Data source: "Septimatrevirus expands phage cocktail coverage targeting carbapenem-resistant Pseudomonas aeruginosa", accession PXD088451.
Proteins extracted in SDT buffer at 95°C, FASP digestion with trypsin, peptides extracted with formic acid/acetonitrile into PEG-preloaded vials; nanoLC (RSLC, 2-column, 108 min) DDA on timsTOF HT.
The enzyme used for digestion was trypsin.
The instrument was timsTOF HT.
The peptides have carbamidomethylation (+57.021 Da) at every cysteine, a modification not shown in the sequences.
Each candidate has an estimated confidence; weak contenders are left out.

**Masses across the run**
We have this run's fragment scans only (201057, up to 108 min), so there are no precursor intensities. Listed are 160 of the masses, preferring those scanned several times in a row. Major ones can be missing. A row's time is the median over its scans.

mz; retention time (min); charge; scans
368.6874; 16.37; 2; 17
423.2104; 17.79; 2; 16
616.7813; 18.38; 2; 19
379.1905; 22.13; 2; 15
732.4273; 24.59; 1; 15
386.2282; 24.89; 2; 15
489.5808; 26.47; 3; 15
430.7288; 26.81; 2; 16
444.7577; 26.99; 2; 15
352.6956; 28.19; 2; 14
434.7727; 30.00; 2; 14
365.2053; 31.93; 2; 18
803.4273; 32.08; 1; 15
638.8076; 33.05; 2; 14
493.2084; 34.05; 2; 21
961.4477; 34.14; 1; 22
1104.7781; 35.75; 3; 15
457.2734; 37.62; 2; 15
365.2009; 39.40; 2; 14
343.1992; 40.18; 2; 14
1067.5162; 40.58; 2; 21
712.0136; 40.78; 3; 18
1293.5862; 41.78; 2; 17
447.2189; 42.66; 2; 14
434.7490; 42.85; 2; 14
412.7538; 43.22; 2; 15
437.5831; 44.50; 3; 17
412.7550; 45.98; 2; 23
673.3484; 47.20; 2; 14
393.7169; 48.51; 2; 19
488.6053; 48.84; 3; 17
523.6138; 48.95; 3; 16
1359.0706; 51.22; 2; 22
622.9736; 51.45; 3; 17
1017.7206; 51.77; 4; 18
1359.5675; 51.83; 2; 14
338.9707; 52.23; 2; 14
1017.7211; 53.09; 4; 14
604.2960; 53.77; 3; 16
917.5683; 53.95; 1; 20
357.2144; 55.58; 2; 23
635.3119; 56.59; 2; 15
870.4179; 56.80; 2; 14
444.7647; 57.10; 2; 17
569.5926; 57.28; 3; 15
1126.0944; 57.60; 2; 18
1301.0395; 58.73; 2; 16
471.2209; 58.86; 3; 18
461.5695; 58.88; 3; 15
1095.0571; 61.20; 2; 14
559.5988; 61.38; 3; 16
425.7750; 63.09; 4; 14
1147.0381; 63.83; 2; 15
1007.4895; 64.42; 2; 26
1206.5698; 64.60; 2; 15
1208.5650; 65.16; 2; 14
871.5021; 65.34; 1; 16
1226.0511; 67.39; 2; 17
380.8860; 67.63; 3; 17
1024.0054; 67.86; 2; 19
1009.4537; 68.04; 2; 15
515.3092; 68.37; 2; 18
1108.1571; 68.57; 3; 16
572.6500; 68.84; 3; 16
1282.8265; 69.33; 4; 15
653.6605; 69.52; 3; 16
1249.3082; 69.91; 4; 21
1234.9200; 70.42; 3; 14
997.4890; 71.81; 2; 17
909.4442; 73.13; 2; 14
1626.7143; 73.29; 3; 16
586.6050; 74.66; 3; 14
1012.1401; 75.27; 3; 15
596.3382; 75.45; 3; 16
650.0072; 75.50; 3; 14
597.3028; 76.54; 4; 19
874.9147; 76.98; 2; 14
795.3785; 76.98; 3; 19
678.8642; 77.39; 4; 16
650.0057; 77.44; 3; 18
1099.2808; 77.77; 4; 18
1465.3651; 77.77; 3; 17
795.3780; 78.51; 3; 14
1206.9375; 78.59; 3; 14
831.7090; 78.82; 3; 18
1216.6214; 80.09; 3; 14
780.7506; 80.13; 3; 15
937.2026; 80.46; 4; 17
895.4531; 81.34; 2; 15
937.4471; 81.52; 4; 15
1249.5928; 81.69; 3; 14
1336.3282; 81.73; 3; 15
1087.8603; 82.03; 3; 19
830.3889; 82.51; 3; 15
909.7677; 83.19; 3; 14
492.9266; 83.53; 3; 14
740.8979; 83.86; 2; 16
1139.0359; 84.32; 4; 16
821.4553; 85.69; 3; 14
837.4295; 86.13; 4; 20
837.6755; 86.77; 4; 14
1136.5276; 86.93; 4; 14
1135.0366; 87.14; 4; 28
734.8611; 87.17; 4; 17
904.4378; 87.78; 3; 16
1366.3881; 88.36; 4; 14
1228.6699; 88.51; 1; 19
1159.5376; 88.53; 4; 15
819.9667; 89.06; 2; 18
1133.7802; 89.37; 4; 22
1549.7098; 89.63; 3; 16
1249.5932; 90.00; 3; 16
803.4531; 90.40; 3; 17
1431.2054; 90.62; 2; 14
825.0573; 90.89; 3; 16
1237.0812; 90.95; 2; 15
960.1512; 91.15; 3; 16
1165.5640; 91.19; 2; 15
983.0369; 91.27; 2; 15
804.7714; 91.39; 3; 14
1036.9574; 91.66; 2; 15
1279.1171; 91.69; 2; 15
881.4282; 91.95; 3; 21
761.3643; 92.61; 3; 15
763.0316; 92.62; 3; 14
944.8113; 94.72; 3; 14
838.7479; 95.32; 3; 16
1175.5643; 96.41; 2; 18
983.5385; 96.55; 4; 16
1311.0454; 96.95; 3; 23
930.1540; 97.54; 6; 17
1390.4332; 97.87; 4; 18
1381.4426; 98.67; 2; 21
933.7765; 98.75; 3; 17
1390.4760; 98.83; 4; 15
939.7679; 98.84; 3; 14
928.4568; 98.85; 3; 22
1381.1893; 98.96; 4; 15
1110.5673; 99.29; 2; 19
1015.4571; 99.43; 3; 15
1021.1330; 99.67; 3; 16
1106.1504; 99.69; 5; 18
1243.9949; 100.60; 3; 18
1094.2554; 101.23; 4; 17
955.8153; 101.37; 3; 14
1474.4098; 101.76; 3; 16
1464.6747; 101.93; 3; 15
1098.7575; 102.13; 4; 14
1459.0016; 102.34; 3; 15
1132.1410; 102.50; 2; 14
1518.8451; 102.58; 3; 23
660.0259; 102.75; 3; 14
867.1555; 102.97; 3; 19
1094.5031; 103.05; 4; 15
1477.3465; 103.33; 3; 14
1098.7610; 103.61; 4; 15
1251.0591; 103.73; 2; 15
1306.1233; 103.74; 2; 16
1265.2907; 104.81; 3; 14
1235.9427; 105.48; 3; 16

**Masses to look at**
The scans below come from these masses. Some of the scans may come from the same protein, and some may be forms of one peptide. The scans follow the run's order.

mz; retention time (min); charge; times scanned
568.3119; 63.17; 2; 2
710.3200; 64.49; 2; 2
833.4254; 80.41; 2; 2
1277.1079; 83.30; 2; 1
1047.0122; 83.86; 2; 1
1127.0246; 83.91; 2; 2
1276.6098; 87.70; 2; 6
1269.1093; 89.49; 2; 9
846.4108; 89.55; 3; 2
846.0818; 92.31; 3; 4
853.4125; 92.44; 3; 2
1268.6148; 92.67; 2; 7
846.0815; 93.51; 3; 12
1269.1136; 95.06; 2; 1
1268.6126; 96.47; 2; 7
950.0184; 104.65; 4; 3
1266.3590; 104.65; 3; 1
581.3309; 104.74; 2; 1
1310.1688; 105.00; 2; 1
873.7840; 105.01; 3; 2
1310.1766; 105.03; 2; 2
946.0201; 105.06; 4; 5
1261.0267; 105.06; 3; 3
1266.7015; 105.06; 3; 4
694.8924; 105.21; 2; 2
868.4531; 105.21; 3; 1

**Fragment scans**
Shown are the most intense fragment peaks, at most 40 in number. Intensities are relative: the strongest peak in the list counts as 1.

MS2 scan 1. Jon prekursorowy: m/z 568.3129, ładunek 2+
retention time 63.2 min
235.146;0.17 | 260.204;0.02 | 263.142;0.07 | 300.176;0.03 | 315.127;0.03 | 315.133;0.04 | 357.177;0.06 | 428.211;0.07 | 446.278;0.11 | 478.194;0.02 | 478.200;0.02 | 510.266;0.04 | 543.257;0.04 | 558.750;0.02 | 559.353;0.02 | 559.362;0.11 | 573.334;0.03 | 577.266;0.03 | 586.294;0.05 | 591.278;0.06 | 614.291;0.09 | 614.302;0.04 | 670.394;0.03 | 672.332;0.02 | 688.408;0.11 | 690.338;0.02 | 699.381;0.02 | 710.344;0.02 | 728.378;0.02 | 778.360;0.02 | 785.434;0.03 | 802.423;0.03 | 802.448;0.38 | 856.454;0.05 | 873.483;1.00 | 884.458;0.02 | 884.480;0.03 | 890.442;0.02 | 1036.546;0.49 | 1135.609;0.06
Ion assignments:
873.483	y7
1036.546	y8
802.448	y6
235.146	a2
688.408	y5
446.278	y3
559.362	y4
263.142	b2
357.177	internal NEI
856.454	y7-NH3
315.133	internal ANE
543.257	internal NEIW
510.266	y8-NH3²⁺
670.394	y5-H2O
785.434	y6-NH3
577.266	b5
672.332	b6-H2O
478.194	internal YANE
690.338	b6
Leading candidate: VYANEIWLK (confidence 99%)

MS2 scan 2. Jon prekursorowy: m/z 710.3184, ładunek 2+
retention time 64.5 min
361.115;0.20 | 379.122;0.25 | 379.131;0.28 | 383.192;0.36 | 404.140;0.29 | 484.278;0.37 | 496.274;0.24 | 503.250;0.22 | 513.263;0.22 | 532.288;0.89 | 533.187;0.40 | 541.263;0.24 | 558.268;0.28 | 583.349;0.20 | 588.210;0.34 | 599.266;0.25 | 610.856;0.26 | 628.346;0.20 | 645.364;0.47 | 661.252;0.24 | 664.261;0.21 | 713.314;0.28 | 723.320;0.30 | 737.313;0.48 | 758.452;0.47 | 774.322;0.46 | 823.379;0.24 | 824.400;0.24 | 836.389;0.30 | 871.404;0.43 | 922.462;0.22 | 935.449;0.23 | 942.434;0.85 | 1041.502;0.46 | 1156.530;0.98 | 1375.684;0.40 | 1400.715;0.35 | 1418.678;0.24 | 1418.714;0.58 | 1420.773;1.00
Ion assignments:
1156.530	b12
942.434	b10
1041.502	b11
871.404	b9
558.268	b6
379.131	y3
599.266	internal PTDAVD
664.261	y6
361.115	y3-H2O
Leading candidate: GILCGGPTDAVDMN (confidence 90%)

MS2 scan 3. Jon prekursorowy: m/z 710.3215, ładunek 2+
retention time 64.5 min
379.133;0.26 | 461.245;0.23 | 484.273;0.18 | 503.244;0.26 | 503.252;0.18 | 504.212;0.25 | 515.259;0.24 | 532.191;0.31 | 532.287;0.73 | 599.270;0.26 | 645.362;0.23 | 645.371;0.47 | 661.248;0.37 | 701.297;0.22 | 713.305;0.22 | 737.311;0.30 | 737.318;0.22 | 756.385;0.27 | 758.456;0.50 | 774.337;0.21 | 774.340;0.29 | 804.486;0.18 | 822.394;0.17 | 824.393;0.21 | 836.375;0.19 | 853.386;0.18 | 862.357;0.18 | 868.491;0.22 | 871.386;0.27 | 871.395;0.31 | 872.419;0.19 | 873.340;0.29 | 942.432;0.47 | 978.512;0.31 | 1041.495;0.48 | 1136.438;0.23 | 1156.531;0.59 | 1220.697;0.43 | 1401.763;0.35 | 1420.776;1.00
Same precursor as scan 2 and at about the same time. Shared peaks include scan 2's b9, b10, b11, b12 and y3.
Ion assignments:
1156.531	b12
1041.495	b11
942.432	b10
871.395	b9
756.385	b8
599.270	internal PTDAVD
379.133	y3
1136.438	y11
701.297	parent-H2O²⁺
853.386	b9-H2O
862.357	y8
Leading candidate: GILCGGPTDAVDMN (confidence 99%)

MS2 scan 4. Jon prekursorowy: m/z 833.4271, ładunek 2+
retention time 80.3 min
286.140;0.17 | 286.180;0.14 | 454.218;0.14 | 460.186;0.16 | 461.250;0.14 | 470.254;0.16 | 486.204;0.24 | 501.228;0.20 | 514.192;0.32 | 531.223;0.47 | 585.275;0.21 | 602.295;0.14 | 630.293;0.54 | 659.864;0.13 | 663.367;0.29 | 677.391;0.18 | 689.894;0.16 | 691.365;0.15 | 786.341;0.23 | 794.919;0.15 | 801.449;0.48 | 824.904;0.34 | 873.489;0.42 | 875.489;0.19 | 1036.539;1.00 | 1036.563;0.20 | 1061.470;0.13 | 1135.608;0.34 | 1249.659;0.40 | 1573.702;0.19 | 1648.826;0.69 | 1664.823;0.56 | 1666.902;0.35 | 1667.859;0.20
Ion assignments:
1036.539	y8
630.293	b6
531.223	b5
873.489	y7
1249.659	y10
1135.608	y9
824.904	parent-NH3²⁺
514.192	b5-NH3
286.140	b3
460.186	internal VDMN
602.295	a6
Leading candidate: AVDMNVYANEIWLK (confidence 90%)

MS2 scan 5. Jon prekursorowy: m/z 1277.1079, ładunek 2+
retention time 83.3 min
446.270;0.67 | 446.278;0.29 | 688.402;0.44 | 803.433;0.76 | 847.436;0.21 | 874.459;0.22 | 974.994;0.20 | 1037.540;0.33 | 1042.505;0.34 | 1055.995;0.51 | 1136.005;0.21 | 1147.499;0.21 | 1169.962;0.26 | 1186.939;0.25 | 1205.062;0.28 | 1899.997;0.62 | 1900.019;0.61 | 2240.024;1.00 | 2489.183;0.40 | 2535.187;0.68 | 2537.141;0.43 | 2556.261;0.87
Ion assignments:
803.433	y6
688.402	y5
1037.540	y8
446.278	y3
874.459	y7
Leading candidate: GILCGGPTDAVDM[Oxidation]NVYAN[Deamidated]EIWLK (confidence 60%)

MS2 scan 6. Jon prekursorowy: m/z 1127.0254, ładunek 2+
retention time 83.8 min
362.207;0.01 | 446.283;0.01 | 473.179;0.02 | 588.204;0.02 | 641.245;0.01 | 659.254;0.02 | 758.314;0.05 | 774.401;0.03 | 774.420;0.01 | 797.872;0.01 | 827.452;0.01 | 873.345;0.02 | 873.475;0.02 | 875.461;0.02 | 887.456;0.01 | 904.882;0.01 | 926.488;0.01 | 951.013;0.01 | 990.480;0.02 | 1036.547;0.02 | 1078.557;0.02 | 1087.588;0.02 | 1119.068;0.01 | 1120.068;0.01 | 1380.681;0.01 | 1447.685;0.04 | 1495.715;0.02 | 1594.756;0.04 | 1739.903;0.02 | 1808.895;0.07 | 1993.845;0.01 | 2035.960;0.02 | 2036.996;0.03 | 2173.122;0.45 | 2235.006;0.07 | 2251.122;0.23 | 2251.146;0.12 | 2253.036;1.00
Compared with scan 4, this peptide measures about 587.20 Da heavier. Recurring here: that scan's y7 and y8. Shifted by that mass: that scan's b3 to 873.345 (b9 here).
Ion assignments:
2253.036	parent
758.314	b8
588.204	b6
873.345	b9
473.179	b5
1036.547	y8
873.475	y7
659.254	b7
2035.960	y18
1495.715	y12
1993.845	b18
1380.681	y11
641.245	b7-H2O
446.283	y3
Leading candidate: CGGPTDAVDMNVYANEIWLK (confidence 90%)

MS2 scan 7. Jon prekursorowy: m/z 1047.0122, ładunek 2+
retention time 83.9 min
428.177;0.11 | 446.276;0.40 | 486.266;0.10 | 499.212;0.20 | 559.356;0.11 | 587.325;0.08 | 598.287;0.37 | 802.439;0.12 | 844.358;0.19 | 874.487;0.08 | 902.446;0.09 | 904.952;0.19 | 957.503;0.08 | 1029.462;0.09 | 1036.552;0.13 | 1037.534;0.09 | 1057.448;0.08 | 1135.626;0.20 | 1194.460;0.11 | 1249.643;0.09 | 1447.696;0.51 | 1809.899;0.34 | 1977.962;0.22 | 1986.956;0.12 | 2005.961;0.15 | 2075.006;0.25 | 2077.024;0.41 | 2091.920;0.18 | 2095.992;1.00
Compared with scan 6, this peptide measures about 160.03 Da lighter. Recurring here: that scan's y3 and y8. Shifted by that mass: scan 6's b6 to 428.177 (b5 here), b8 to 598.287 (b7 here).
Ion assignments:
446.276	y3
598.287	b7
1135.626	y9
499.212	b6
844.358	b9
1036.552	y8
802.439	y6
428.177	b5
559.356	y4
1029.462	a11
1249.643	y10
1057.448	b11
Leading candidate: GGPTDAVDMNVYANEIWLK (confidence 99%)

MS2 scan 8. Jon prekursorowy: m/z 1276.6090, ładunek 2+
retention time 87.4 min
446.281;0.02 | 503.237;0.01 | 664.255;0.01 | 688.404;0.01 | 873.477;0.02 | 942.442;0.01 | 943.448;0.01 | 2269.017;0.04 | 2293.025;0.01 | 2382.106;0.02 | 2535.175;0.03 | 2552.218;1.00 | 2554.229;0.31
Relative to scan 6, this peptide measures about 299.17 Da heavier. Recurring here: scan 6's y3 and y7. Shifted by that mass: scan 6's b18 to 2293.025 (b21 here).
Ion assignments:
2552.218	parent
2269.017	y20
2382.106	y21
873.477	y7
446.281	y3
688.404	y5
2293.025	b21
943.448	b10 M+1
942.442	b10
Leading candidate: GILCGGPTDAVDM[Oxidation]NVYANEIWLK (confidence 90%)

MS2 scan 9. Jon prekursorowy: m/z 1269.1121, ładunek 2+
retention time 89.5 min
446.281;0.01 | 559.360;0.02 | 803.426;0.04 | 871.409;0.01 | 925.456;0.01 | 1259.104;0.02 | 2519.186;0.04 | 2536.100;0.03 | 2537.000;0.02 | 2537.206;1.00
Ion assignments:
2537.206	parent
803.426	y6
559.360	y4
446.281	y3
871.409	b9
Leading candidate: GILCGGPTDAVDMNVYAN[Deamidated]EIWLK (confidence 55%)

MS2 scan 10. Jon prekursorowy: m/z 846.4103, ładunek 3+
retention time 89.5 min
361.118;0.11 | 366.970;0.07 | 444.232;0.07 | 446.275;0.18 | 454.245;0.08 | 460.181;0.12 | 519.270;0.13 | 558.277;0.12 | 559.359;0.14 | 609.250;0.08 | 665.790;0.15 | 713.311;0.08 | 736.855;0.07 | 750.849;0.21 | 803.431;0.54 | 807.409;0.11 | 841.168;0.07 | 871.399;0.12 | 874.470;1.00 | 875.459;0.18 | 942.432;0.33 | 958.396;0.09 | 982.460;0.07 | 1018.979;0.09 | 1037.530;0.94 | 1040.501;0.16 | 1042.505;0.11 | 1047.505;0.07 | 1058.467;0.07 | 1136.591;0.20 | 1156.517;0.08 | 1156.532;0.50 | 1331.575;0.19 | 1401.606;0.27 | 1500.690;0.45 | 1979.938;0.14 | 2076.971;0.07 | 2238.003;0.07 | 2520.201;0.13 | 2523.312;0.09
Against scan 3, this peptide measures about 1117.58 Da heavier. Shared peaks include that scan's b9, b10 and b12. Shifted by that mass: scan 3's y8 to 1979.938 (y17 here).
Ion assignments:
874.470	y7
1037.530	y8
803.431	y6
1156.532	b12
1500.690	b15
942.432	b10
1401.606	b14
1136.591	y9
446.275	y3
1979.938	y17
559.359	y4
519.270	y8²⁺
558.277	b6
871.399	b9
361.118	internal DMN
1018.979	y18²⁺
1047.505	y19²⁺
2076.971	y19-NH3
444.232	b4
Leading candidate: GILCGGPTDAVDMNVYAN[Deamidated]EIWLK (confidence 95%)

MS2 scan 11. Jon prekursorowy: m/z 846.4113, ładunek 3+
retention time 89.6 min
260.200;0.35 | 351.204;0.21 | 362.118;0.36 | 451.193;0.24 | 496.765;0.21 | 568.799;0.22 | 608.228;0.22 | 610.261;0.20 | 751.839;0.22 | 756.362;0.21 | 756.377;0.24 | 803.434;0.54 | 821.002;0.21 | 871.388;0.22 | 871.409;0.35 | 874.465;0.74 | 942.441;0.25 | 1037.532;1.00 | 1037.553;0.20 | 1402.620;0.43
Same precursor as scan 10 and at about the same time. The peaks in common include that scan's b9, b10, y6, y7 and y8.
Ion assignments:
1037.532	y8
874.465	y7
803.434	y6
260.200	y2
942.441	b10
756.377	b8
871.388	b9
568.799	y9²⁺
Leading candidate: GILCGGPTDAVDMNVYAN[Deamidated]EIWLK (confidence 85%)

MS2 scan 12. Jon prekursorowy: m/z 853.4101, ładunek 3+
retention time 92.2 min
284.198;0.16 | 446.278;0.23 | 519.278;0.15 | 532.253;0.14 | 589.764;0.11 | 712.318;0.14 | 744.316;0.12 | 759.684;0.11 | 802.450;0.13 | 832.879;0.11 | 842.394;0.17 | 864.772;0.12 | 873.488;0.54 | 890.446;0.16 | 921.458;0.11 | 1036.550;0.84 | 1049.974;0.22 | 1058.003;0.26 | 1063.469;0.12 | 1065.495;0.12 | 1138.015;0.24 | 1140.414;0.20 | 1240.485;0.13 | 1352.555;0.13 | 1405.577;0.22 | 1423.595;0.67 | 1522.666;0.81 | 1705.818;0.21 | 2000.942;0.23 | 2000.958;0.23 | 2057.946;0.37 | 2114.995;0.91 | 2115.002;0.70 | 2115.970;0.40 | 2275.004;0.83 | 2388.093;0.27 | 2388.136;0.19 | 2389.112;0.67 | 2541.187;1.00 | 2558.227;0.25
Against scan 8, the neutral mass is about 6.01 Da heavier. Recurring here: scan 8's y3 and y7. Shifted by that mass: that scan's y20 to 2275.004, y21 to 2388.093.
Ion assignments:
2114.995	y19
1036.550	y8
2275.004	y20
1522.666	b15
2389.112	y21 M+1
1423.595	b14
873.488	y7
2057.946	y18
2388.093	y21
1058.003	y19²⁺
1138.015	y20²⁺
2000.942	y17
446.278	y3
1405.577	b14-H2O
284.198	b3
802.450	y6
Leading candidate: GILCGGPTDAVDMNVYANEIWLK with a sodium ion in place of a proton (+21.982 Da); the site is not settled (confidence 90%)

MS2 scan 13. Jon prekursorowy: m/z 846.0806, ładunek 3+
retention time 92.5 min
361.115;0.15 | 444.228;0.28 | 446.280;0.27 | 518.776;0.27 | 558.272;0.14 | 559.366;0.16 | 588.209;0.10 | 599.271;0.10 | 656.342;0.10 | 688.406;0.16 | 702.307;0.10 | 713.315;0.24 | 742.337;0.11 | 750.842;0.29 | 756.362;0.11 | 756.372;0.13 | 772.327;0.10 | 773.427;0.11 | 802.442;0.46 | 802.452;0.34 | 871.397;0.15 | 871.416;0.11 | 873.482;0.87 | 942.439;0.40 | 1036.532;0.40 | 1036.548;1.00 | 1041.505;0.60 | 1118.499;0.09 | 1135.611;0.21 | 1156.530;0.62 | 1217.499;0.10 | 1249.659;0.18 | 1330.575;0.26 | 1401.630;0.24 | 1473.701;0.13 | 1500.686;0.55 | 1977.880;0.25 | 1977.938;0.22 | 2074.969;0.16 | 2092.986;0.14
Relative to scan 10, the neutral mass is about 0.99 Da lighter. The peaks in common include that scan's b6, b9, b10, b12, b14, b15, y3 and y4. Shifted by that mass, divided by the ion's charge: scan 10's y6 to 802.442, y7 to 873.482, y8 to 1036.548, y8²⁺ to 518.776, y9 to 1135.611.
Ion assignments:
1036.548	y8
873.482	y7
1156.530	b12
1041.505	b11
1500.686	b15
802.442	y6
942.439	b10
444.228	b4
446.280	y3
518.776	y8²⁺
1977.880	b19
1401.630	b14
1135.611	y9
1249.659	y10
559.366	y4
688.406	y5
2074.969	y19-H2O
871.397	b9
361.115	internal DMN
2092.986	y19
558.272	b6
756.372	b8
599.271	internal PTDAVD
1118.499	y20-NH3²⁺
Leading candidate: GILCGGPTDAVDMNVYANEIWLK (confidence 99%)

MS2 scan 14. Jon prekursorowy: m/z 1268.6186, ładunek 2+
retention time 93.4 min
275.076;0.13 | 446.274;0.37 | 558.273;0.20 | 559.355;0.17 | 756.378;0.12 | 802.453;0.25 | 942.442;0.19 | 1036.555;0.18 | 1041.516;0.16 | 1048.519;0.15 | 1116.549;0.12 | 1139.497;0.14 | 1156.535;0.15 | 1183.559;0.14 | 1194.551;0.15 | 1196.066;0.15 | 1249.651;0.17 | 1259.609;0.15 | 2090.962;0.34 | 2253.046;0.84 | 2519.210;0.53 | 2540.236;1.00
Same neutral mass as scan 13, in a different charge state. Recurring here: scan 13's b10, b11, b12, y3, y4, y6, y8 and y10.
Ion assignments:
2253.046	y20
446.274	y3
2090.962	b20
802.453	y6
558.273	b6
942.442	b10
1036.555	y8
1249.651	y10
559.355	y4
1041.516	b11
1259.609	parent-H2O²⁺
1156.535	b12
1183.559	y21²⁺
756.378	b8
Leading candidate: GILCGGPTDAVDMNVYANEIWLK (confidence 99%)

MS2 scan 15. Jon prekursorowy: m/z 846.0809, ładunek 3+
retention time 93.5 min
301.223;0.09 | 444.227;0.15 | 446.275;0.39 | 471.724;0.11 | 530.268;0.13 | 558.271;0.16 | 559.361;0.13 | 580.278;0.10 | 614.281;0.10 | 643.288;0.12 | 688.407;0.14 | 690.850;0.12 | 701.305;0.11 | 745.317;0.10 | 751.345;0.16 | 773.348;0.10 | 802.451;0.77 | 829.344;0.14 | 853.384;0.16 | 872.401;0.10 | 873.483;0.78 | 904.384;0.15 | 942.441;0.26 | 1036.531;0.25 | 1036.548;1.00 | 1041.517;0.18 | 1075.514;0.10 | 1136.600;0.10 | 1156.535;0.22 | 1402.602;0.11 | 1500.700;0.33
Same precursor as scan 13. Shared peaks include that scan's b12, b15, y3, y4, y5, y6, y7 and y8.
Ion assignments:
1036.548	y8
873.483	y7
802.451	y6
446.275	y3
1500.700	b15
942.441	b10
1156.535	b12
1041.517	b11
558.271	b6
853.384	b9-H2O
444.227	b4
688.407	y5
559.361	y4
690.850	y11²⁺
Leading candidate: GILCGGPTDAVDMNVYANEIWLK (confidence 99%)

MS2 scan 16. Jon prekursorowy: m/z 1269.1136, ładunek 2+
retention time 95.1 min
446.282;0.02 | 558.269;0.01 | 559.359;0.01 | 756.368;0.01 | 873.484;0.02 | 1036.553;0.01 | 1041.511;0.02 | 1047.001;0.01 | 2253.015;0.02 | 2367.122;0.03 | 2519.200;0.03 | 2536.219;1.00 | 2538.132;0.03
Ion assignments:
2536.219	parent
873.484	y7
446.282	y3
2253.015	y20
1041.511	b11
558.269	b6
1047.001	y19²⁺
559.359	y4
756.368	b8
1036.553	y8
Leading candidate: GILCGGPTDAVDMNVYANEIWLK isolated at M+1 (confidence 55%) or GILCGGPTDAVDMN[Deamidated]VYANEIWLK (confidence 30%)
The extra dalton could be deamidation or an isotope peak.

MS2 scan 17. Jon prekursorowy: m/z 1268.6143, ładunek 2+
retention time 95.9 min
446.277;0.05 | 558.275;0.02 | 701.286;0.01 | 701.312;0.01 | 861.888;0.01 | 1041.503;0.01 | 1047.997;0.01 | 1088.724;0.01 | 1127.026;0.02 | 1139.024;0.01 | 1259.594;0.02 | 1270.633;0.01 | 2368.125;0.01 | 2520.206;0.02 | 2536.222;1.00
The same neutral mass as scan 13, in a different charge state, but 3 min later. Shared peaks include scan 13's b6, b11 and y3.
Ion assignments:
2536.222	parent
446.277	y3
1259.594	parent-H2O²⁺
1127.026	y20²⁺
558.275	b6
1041.503	b11
Leading candidate: GILCGGPTDAVDMNVYANEIWLK (confidence 60%)

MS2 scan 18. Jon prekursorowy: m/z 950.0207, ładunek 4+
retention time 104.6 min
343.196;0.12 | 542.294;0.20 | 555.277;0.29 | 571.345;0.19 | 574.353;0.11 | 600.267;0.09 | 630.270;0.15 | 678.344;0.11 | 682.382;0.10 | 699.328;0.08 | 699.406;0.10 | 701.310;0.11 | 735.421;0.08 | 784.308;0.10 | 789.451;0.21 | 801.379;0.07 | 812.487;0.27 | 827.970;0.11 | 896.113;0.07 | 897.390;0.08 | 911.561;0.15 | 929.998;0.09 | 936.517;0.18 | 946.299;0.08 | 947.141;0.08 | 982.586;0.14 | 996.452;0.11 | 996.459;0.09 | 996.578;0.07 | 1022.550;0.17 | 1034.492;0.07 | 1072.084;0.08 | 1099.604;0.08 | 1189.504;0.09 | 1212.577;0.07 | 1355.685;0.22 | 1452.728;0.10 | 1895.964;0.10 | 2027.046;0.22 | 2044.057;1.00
Ion assignments:
2044.057	y20
812.487	y7
2027.046	y20-NH3
542.294	b6
571.345	y5
1022.550	y20²⁺
911.561	y8
982.586	y9
343.196	b4
682.382	y6-NH3
699.406	y6
1072.084	y21²⁺
996.578	b10
Leading candidate: SAIAQALLDLFLNVNAVPASSTGEAM[Oxidation]TLAVLQPVLDK (confidence 90%)

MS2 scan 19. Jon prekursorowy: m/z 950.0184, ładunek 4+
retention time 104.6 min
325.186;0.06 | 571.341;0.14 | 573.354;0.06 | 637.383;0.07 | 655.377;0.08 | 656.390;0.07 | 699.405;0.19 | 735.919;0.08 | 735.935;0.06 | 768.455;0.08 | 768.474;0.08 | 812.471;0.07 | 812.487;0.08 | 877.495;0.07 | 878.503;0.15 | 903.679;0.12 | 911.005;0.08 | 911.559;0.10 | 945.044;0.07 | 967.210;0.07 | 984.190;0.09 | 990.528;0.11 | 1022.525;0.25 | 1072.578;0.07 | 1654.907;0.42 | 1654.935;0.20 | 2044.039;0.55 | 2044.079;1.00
Same precursor as scan 18 and at about the same time. The peaks in common include that scan's y5, y6, y7, y8 and y20.
Ion assignments:
2044.079	y20
1654.907	b16
1022.525	y20²⁺
699.405	y6
571.341	y5
911.559	y8
655.377	b7
812.487	y7
768.455	b8
325.186	b4-H2O
Leading candidate: SAIAQALLDLFLNVNAVPASSTGEAM[Oxidation]TLAVLQPVLDK (confidence 60%)

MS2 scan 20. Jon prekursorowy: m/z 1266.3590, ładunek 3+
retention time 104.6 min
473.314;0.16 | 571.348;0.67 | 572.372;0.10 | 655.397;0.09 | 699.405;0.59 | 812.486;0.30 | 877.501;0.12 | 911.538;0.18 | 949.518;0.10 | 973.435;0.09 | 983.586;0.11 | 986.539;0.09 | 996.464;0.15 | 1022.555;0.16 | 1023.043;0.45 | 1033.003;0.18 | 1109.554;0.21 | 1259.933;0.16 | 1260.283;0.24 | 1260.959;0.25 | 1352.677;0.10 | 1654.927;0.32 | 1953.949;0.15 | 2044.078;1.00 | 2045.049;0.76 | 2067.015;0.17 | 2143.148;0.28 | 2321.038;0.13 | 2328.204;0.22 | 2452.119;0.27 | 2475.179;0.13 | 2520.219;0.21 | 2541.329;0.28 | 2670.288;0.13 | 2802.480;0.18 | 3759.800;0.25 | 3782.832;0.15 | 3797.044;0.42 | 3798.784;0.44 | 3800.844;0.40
The same neutral mass as scan 18, at another charge and at about the same time. Shared peaks include that scan's y5, y6, y7, y20 and y20²⁺.
Ion assignments:
2044.078	y20
571.348	y5
699.405	y6
3797.044	parent
1654.927	b16
812.486	y7
2541.329	y25
2143.148	y21
2328.204	y23
911.538	y8
1022.555	y20²⁺
Leading candidate: SAIAQALLDLFLNVNAVPASSTGEAM[Oxidation]TLAVLQPVLDK (confidence 60%)

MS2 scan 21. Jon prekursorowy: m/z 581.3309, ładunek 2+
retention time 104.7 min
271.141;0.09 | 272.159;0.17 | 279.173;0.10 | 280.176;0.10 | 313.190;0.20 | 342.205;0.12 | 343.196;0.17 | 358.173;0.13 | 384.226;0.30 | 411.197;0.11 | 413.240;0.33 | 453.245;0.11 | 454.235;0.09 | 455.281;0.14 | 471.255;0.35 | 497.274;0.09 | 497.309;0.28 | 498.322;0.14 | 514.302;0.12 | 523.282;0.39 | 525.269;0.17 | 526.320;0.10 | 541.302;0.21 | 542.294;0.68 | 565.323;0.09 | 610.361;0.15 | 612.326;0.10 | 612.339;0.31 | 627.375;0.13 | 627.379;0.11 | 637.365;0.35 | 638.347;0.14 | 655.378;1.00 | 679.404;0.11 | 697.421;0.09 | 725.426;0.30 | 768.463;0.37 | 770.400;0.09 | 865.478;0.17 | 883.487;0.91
Ion assignments:
655.378	b7
883.487	b9
542.294	b6
768.463	b8
637.365	b7-H2O
471.255	b5
413.240	internal ALLD
384.226	internal AIAQ
865.478	b9-H2O
343.196	b4
272.159	b3
525.269	b6-NH3
638.347	b7-NH3
342.205	internal LLD
453.245	b5-H2O
627.379	a7
279.173	y2
454.235	b5-NH3
271.141	internal AQA
Leading candidate: SAIAQALLDLF (confidence 99%)

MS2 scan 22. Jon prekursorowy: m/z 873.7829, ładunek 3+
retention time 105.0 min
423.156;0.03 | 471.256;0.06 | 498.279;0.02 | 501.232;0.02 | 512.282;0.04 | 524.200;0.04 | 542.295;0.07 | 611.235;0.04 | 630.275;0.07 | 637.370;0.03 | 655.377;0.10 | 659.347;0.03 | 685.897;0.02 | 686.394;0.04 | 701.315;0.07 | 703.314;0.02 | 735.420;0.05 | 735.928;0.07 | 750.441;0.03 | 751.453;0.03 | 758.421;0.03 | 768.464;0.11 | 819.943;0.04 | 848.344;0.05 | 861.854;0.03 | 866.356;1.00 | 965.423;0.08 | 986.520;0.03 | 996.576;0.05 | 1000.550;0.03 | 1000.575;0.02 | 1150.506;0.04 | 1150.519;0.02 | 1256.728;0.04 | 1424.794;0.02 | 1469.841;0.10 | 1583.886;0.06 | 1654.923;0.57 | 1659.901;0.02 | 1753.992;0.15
Against scan 21, this peptide measures about 1457.68 Da heavier. Shared peaks include scan 21's b5, b6, b7 and b8.
Ion assignments:
866.356	y9
1654.923	b16
1753.992	b17
768.464	b8
655.377	b7
1469.841	b14
965.423	y10
542.295	b6
1583.886	b15
471.256	b5
996.576	b10
848.344	y9-H2O
1256.728	b12
1150.506	y12
611.235	y6
524.200	y5
637.370	b7-H2O
423.156	y4
501.232	internal PASSTG
Leading candidate: SAIAQALLDLFLNVNAVPASSTGEAM[Oxidation] (confidence 99%)

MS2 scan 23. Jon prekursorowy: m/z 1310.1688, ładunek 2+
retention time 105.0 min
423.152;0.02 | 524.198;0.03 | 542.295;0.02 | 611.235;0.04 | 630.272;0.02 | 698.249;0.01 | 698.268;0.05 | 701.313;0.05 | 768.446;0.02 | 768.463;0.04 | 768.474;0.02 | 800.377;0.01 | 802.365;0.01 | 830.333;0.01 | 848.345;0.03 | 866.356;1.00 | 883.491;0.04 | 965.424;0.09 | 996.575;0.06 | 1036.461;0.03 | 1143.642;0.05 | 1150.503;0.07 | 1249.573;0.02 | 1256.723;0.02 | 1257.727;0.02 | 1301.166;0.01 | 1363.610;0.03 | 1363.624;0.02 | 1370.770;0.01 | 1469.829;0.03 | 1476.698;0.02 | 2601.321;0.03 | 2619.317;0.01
The same neutral mass as scan 22, at another charge and at about the same time. The peaks in common include scan 22's b12, b14, y4, y5, y6, y9, y10 and y12.
Ion assignments:
866.356	y9
965.424	y10
1150.503	y12
996.575	b10
698.268	y7
1143.642	b11
611.235	y6
883.491	b9
768.463	b8
848.345	y9-H2O
1036.461	y11
1363.610	y14
1469.829	b14
524.198	y5
542.295	b6
423.152	y4
1476.698	y15
1257.727	b12 M+1
1249.573	y13
1256.723	b12
1301.166	parent-H2O²⁺
1370.770	b13
2619.317	parent
Leading candidate: SAIAQALLDLFLNVNAVPASSTGEAM[Oxidation] (confidence 99%)

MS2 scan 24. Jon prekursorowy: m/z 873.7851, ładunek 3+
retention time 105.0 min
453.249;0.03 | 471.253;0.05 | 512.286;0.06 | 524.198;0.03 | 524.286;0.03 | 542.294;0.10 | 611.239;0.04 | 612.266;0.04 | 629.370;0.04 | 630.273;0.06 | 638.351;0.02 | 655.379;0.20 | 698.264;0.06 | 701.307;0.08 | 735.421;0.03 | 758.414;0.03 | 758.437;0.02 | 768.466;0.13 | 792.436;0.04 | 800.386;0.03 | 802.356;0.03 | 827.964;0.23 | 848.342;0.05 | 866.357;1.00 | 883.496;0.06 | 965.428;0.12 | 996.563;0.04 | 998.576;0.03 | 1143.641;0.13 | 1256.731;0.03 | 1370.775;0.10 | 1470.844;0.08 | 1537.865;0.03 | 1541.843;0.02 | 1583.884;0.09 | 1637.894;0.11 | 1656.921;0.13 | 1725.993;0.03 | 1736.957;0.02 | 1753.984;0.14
Same precursor as scan 22 and at about the same time. Recurring here: that scan's b10, b12, b15, b17, y5, y6, y9 and y10.
Ion assignments:
866.357	y9
655.379	b7
1753.984	b17
768.466	b8
1143.641	b11
965.428	y10
1637.894	b16-NH3
542.294	b6
1370.775	b13
1583.884	b15
698.264	y7
883.496	b9
848.342	y9-H2O
471.253	b5
611.239	y6
996.563	b10
524.286	b6-H2O
1256.731	b12
802.356	y9-CH4SO
1725.993	a17
524.198	y5
453.249	b5-H2O
1736.957	b17-NH3
638.351	b7-NH3
Leading candidate: SAIAQALLDLFLNVNAVPASSTGEAM[Oxidation] (confidence 99%)

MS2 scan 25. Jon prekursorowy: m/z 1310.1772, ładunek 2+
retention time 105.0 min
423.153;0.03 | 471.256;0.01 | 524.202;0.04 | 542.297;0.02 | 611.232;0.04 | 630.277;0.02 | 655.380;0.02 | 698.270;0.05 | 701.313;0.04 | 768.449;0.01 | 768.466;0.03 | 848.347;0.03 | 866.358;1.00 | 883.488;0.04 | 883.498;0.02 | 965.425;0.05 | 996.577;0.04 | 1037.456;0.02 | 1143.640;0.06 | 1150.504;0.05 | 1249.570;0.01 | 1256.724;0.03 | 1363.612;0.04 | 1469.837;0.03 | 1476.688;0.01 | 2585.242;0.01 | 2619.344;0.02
Same neutral mass as scan 24, in a different charge state and at about the same time. Shared peaks include that scan's b10, b11, b12, y5, y6, y7, y9 and y10.
Ion assignments:
866.358	y9
1143.640	b11
1150.504	y12
965.425	y10
698.270	y7
996.577	b10
1363.612	y14
883.488	b9
611.232	y6
524.202	y5
1256.724	b12
1469.837	b14
848.347	y9-H2O
423.153	y4
768.466	b8
2619.344	parent
542.297	b6
655.380	b7
1476.688	y15
1249.570	y13
471.256	b5
Leading candidate: SAIAQALLDLFLNVNAVPASSTGEAM[Oxidation] (confidence 99%)

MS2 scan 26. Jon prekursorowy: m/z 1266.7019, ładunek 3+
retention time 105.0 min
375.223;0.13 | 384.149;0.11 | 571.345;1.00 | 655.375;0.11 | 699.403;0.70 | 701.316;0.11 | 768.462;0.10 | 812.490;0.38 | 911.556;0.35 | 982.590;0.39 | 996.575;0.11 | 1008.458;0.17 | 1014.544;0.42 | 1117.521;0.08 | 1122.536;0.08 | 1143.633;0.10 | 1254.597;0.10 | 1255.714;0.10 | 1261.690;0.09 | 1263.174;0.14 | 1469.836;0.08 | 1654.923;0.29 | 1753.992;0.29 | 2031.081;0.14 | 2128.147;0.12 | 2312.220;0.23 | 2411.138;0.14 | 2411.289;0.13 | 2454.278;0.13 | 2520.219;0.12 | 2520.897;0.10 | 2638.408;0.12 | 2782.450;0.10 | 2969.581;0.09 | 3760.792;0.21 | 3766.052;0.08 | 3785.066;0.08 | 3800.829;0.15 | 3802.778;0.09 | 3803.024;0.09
Ion assignments:
571.345	y5
699.403	y6
982.590	y9
812.490	y7
911.556	y8
1654.923	b16
1753.992	b17
2454.278	b25
375.223	y3
655.375	b7
996.575	b10
768.462	b8
1143.633	b11
1469.836	b14
Leading candidate: SAIAQALLDLFLNVNAVPASSTGEAM[Oxidation]TLAVLQPVLDK isolated at M+1 (confidence 90%)

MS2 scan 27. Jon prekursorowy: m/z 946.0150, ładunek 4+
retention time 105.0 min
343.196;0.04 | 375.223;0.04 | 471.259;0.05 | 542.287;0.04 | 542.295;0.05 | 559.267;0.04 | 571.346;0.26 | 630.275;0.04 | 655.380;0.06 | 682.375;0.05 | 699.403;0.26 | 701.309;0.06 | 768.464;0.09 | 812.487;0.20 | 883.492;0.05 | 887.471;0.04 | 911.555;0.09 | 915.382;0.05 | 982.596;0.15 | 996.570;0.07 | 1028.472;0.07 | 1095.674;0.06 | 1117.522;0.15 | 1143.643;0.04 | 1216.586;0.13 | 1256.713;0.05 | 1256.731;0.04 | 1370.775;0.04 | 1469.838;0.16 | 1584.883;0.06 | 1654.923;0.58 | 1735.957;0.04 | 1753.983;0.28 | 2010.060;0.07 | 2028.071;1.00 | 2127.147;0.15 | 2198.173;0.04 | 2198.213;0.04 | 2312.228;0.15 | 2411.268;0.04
Against scan 18, the neutral mass is about 16.02 Da lighter. Recurring here: scan 18's b4, b6, b10, y5, y6, y7, y8 and y9. Shifted by that mass: scan 18's y20 to 2028.071.
Ion assignments:
2028.071	y20
1654.923	b16
1753.983	b17
699.403	y6
571.346	y5
812.487	y7
1469.838	b14
2312.228	y23
982.596	y9
2127.147	y21
768.464	b8
911.555	y8
2010.060	y20-H2O
996.570	b10
1584.883	y15
1095.674	y10
655.380	b7
471.259	b5
542.295	b6
682.375	y6-NH3
883.492	b9
375.223	y3
1370.775	b13
1735.957	b17-H2O
1256.731	b12
2198.173	y22
1143.643	b11
2411.268	y24
343.196	b4
Leading candidate: SAIAQALLDLFLNVNAVPASSTGEAMTLAVLQPVLDK (confidence 99%)

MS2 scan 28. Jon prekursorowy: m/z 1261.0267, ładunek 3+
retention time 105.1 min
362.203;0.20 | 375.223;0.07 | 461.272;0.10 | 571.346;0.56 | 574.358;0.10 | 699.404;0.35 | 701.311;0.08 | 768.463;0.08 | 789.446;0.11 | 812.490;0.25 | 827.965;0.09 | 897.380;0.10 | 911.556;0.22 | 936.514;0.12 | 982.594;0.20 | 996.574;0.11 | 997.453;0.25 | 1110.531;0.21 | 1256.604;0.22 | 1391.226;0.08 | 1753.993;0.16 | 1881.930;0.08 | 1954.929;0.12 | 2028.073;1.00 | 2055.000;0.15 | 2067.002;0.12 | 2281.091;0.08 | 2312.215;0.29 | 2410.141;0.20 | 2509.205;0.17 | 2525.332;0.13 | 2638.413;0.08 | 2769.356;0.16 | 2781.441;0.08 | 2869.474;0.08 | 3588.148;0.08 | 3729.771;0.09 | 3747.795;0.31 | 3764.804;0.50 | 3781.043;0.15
The same neutral mass as scan 27, in a different charge state and at about the same time. Shared peaks include scan 27's y3, y5, y6, y7, y8, y9, y20 and y23.
Ion assignments:
2028.073	y20
571.346	y5
699.404	y6
2312.215	y23
812.490	y7
911.556	y8
982.594	y9
1753.993	b17
3781.043	parent
2525.332	y25
996.574	b10
2638.413	y26
768.463	b8
2781.441	b28-H2O
375.223	y3
Leading candidate: SAIAQALLDLFLNVNAVPASSTGEAMTLAVLQPVLDK (confidence 90%)

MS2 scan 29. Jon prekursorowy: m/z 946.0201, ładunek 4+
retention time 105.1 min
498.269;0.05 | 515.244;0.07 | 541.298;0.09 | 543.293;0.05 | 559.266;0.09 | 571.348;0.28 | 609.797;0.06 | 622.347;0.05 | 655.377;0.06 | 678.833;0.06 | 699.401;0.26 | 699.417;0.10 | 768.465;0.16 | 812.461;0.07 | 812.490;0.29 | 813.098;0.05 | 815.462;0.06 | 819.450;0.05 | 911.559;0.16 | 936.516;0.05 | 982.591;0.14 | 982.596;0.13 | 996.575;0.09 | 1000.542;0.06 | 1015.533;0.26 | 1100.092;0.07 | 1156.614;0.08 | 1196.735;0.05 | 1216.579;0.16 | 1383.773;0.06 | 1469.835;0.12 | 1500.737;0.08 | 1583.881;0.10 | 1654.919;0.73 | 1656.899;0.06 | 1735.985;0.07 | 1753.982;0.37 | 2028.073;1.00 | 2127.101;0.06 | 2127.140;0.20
The same neutral mass as scan 28, at another charge and at about the same time. Recurring here: that scan's b10, b17, y5, y6, y7, y8, y9 and y20.
Ion assignments:
2028.073	y20
1654.919	b16
1753.982	b17
812.490	y7
571.348	y5
699.401	y6
2127.140	y21
768.465	b8
911.559	y8
982.591	y9
1469.835	b14
1583.881	b15
996.575	b10
1156.614	y23²⁺
1735.985	b17-H2O
655.377	b7
1196.735	y11
Leading candidate: SAIAQALLDLFLNVNAVPASSTGEAMTLAVLQPVLDK (confidence 90%)

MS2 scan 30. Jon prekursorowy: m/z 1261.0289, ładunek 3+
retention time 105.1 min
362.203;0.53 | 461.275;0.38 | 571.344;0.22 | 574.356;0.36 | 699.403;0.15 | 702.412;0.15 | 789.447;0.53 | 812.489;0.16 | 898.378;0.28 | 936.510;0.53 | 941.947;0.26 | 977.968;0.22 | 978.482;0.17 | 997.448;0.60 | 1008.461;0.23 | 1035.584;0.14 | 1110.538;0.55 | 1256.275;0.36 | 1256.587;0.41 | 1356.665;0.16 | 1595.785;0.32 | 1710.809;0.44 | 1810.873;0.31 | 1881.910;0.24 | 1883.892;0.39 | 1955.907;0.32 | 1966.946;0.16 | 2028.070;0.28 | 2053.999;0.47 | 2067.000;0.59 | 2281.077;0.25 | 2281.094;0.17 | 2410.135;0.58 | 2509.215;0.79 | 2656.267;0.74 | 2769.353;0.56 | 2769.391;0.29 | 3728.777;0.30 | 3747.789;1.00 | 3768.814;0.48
The same precursor as scan 28 and at about the same time. The peaks in common include scan 28's y5, y6, y7 and y20.
Ion assignments:
2028.070	y20
571.344	y5
812.489	y7
699.403	y6
Leading candidate: SAIAQALLDLFLNVNAVPASSTGEAMTLAVLQPVLDK (confidence 60%)

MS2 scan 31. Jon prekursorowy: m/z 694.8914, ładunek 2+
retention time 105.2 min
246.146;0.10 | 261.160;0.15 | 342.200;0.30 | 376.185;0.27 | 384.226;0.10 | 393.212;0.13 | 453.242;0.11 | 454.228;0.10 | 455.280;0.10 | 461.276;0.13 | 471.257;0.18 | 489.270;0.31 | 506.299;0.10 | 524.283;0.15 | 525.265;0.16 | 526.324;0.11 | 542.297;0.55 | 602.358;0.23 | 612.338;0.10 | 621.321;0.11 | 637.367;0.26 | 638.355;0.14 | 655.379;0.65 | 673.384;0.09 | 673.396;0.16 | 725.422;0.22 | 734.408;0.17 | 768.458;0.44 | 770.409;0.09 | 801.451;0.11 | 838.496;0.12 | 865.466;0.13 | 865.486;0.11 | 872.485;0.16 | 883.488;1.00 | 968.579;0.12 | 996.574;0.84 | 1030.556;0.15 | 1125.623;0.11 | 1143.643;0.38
Against scan 21, this peptide measures about 227.12 Da heavier. Recurring here: that scan's b5, b6, b7, b8 and b9. Shifted by that mass: scan 21's y2 to 506.299 (y4 here).
Ion assignments:
883.488	b9
996.574	b10
655.379	b7
542.297	b6
768.458	b8
1143.643	b11
489.270	y4-NH3
376.185	y3-NH3
637.367	b7-H2O
471.257	b5
734.408	y6
525.265	b6-NH3
261.160	internal LF
524.283	b6-H2O
638.355	b7-NH3
393.212	y3
968.579	a10
453.242	b5-H2O
1125.623	b11-H2O
865.486	b9-H2O
621.321	y5
506.299	y4
454.228	b5-NH3
246.146	y2
384.226	internal AIAQ
Leading candidate: SAIAQALLDLFLN (confidence 99%)

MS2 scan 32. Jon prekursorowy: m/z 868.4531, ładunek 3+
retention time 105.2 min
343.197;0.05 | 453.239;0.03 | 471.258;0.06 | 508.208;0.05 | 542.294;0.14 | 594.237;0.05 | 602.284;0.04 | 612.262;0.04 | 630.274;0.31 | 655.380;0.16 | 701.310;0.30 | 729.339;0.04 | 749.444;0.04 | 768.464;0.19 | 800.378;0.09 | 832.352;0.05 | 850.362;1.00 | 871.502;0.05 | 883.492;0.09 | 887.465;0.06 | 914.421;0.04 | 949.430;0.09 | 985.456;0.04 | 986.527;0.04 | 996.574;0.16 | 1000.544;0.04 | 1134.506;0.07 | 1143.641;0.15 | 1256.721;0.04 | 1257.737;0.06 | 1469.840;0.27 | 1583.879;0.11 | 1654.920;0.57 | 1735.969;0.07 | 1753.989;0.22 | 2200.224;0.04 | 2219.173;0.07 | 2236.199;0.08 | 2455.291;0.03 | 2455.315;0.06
Against scan 23, the neutral mass is about 15.99 Da lighter. Recurring here: scan 23's b6, b8, b9, b10, b11, b12 and b14. Moved by the same mass: scan 23's y5 to 508.208, y9 to 850.362, y10 to 949.430, y12 to 1134.506.
Ion assignments:
850.362	y9
1654.920	b16
1469.840	b14
1753.989	b17
768.464	b8
655.380	b7
996.574	b10
1143.641	b11
542.294	b6
1583.879	b15
883.492	b9
949.430	y10
2236.199	b23-H2O
1735.969	b17-H2O
1134.506	y12
471.258	b5
832.352	y9-H2O
343.197	b4
508.208	y5
1256.721	b12
Leading candidate: SAIAQALLDLFLNVNAVPASSTGEAM (confidence 99%)

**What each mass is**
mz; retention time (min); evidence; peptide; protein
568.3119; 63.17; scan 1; VYANEIWLK; Uncharacterized protein (A0A6M4B9K2)
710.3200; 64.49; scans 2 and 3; GILCGGPTDAVDMN; Uncharacterized protein (A0A6M4B9K2)
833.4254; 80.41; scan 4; AVDMNVYANEIWLK; Uncharacterized protein (A0A6M4B9K2)
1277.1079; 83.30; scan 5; GILCGGPTDAVDM[Oxidation]NVYAN[Deamidated]EIWLK (uncertain); Uncharacterized protein (A0A6M4B9K2), if the peptide is right
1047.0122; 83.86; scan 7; GGPTDAVDMNVYANEIWLK; Uncharacterized protein (A0A6M4B9K2)
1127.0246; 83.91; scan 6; CGGPTDAVDMNVYANEIWLK; Uncharacterized protein (A0A6M4B9K2)
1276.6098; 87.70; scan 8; GILCGGPTDAVDM[Oxidation]NVYANEIWLK; Uncharacterized protein (A0A6M4B9K2)
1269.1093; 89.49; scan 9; GILCGGPTDAVDMNVYAN[Deamidated]EIWLK (uncertain); Uncharacterized protein (A0A6M4B9K2), if the peptide is right
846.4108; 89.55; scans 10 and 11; GILCGGPTDAVDMNVYAN[Deamidated]EIWLK; Uncharacterized protein (A0A6M4B9K2)
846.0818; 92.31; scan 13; GILCGGPTDAVDMNVYANEIWLK; Uncharacterized protein (A0A6M4B9K2)
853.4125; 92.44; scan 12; GILCGGPTDAVDMNVYANEIWLK, carrying a sodium ion in place of a proton (+21.982 Da) at an undetermined site; Uncharacterized protein (A0A6M4B9K2)
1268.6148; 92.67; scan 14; GILCGGPTDAVDMNVYANEIWLK; Uncharacterized protein (A0A6M4B9K2)
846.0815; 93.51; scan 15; GILCGGPTDAVDMNVYANEIWLK; Uncharacterized protein (A0A6M4B9K2)
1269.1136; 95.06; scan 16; GILCGGPTDAVDMNVYANEIWLK isolated at M+1 (uncertain); Uncharacterized protein (A0A6M4B9K2)
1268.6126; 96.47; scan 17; GILCGGPTDAVDMNVYANEIWLK (uncertain); Uncharacterized protein (A0A6M4B9K2), if the peptide is right
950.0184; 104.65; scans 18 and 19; SAIAQALLDLFLNVNAVPASSTGEAM[Oxidation]TLAVLQPVLDK; Uncharacterized protein (A0A6M4B9K2)
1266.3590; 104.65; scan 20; SAIAQALLDLFLNVNAVPASSTGEAM[Oxidation]TLAVLQPVLDK (uncertain); Uncharacterized protein (A0A6M4B9K2), if the peptide is right
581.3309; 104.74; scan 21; SAIAQALLDLF; Uncharacterized protein (A0A6M4B9K2)
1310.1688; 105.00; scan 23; SAIAQALLDLFLNVNAVPASSTGEAM[Oxidation]; Uncharacterized protein (A0A6M4B9K2)
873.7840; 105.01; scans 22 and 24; SAIAQALLDLFLNVNAVPASSTGEAM[Oxidation]; Uncharacterized protein (A0A6M4B9K2)
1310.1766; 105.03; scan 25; SAIAQALLDLFLNVNAVPASSTGEAM[Oxidation]; Uncharacterized protein (A0A6M4B9K2)
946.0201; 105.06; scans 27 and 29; SAIAQALLDLFLNVNAVPASSTGEAMTLAVLQPVLDK; Uncharacterized protein (A0A6M4B9K2)
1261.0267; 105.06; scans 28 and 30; SAIAQALLDLFLNVNAVPASSTGEAMTLAVLQPVLDK; Uncharacterized protein (A0A6M4B9K2)
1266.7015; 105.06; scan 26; SAIAQALLDLFLNVNAVPASSTGEAM[Oxidation]TLAVLQPVLDK isolated at M+1; Uncharacterized protein (A0A6M4B9K2)
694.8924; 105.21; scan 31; SAIAQALLDLFLN; Uncharacterized protein (A0A6M4B9K2)
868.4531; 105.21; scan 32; SAIAQALLDLFLNVNAVPASSTGEAM; Uncharacterized protein (A0A6M4B9K2)

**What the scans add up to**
- Scans 1, 2, 3, 4, 6, 7, 8, 10, 11, 12, 13, 14, 15, 16, 18, 21, 22, 23, 24, 25, 26, 27, 28, 29, 31 and 32: 10 peptides of Uncharacterized protein (A0A6M4B9K2, Pseudomonas phage Epa15). These scans cover residues 334-393 of its 475 residues. Scans 5, 9, 17, 19, 20 and 30 may belong here too.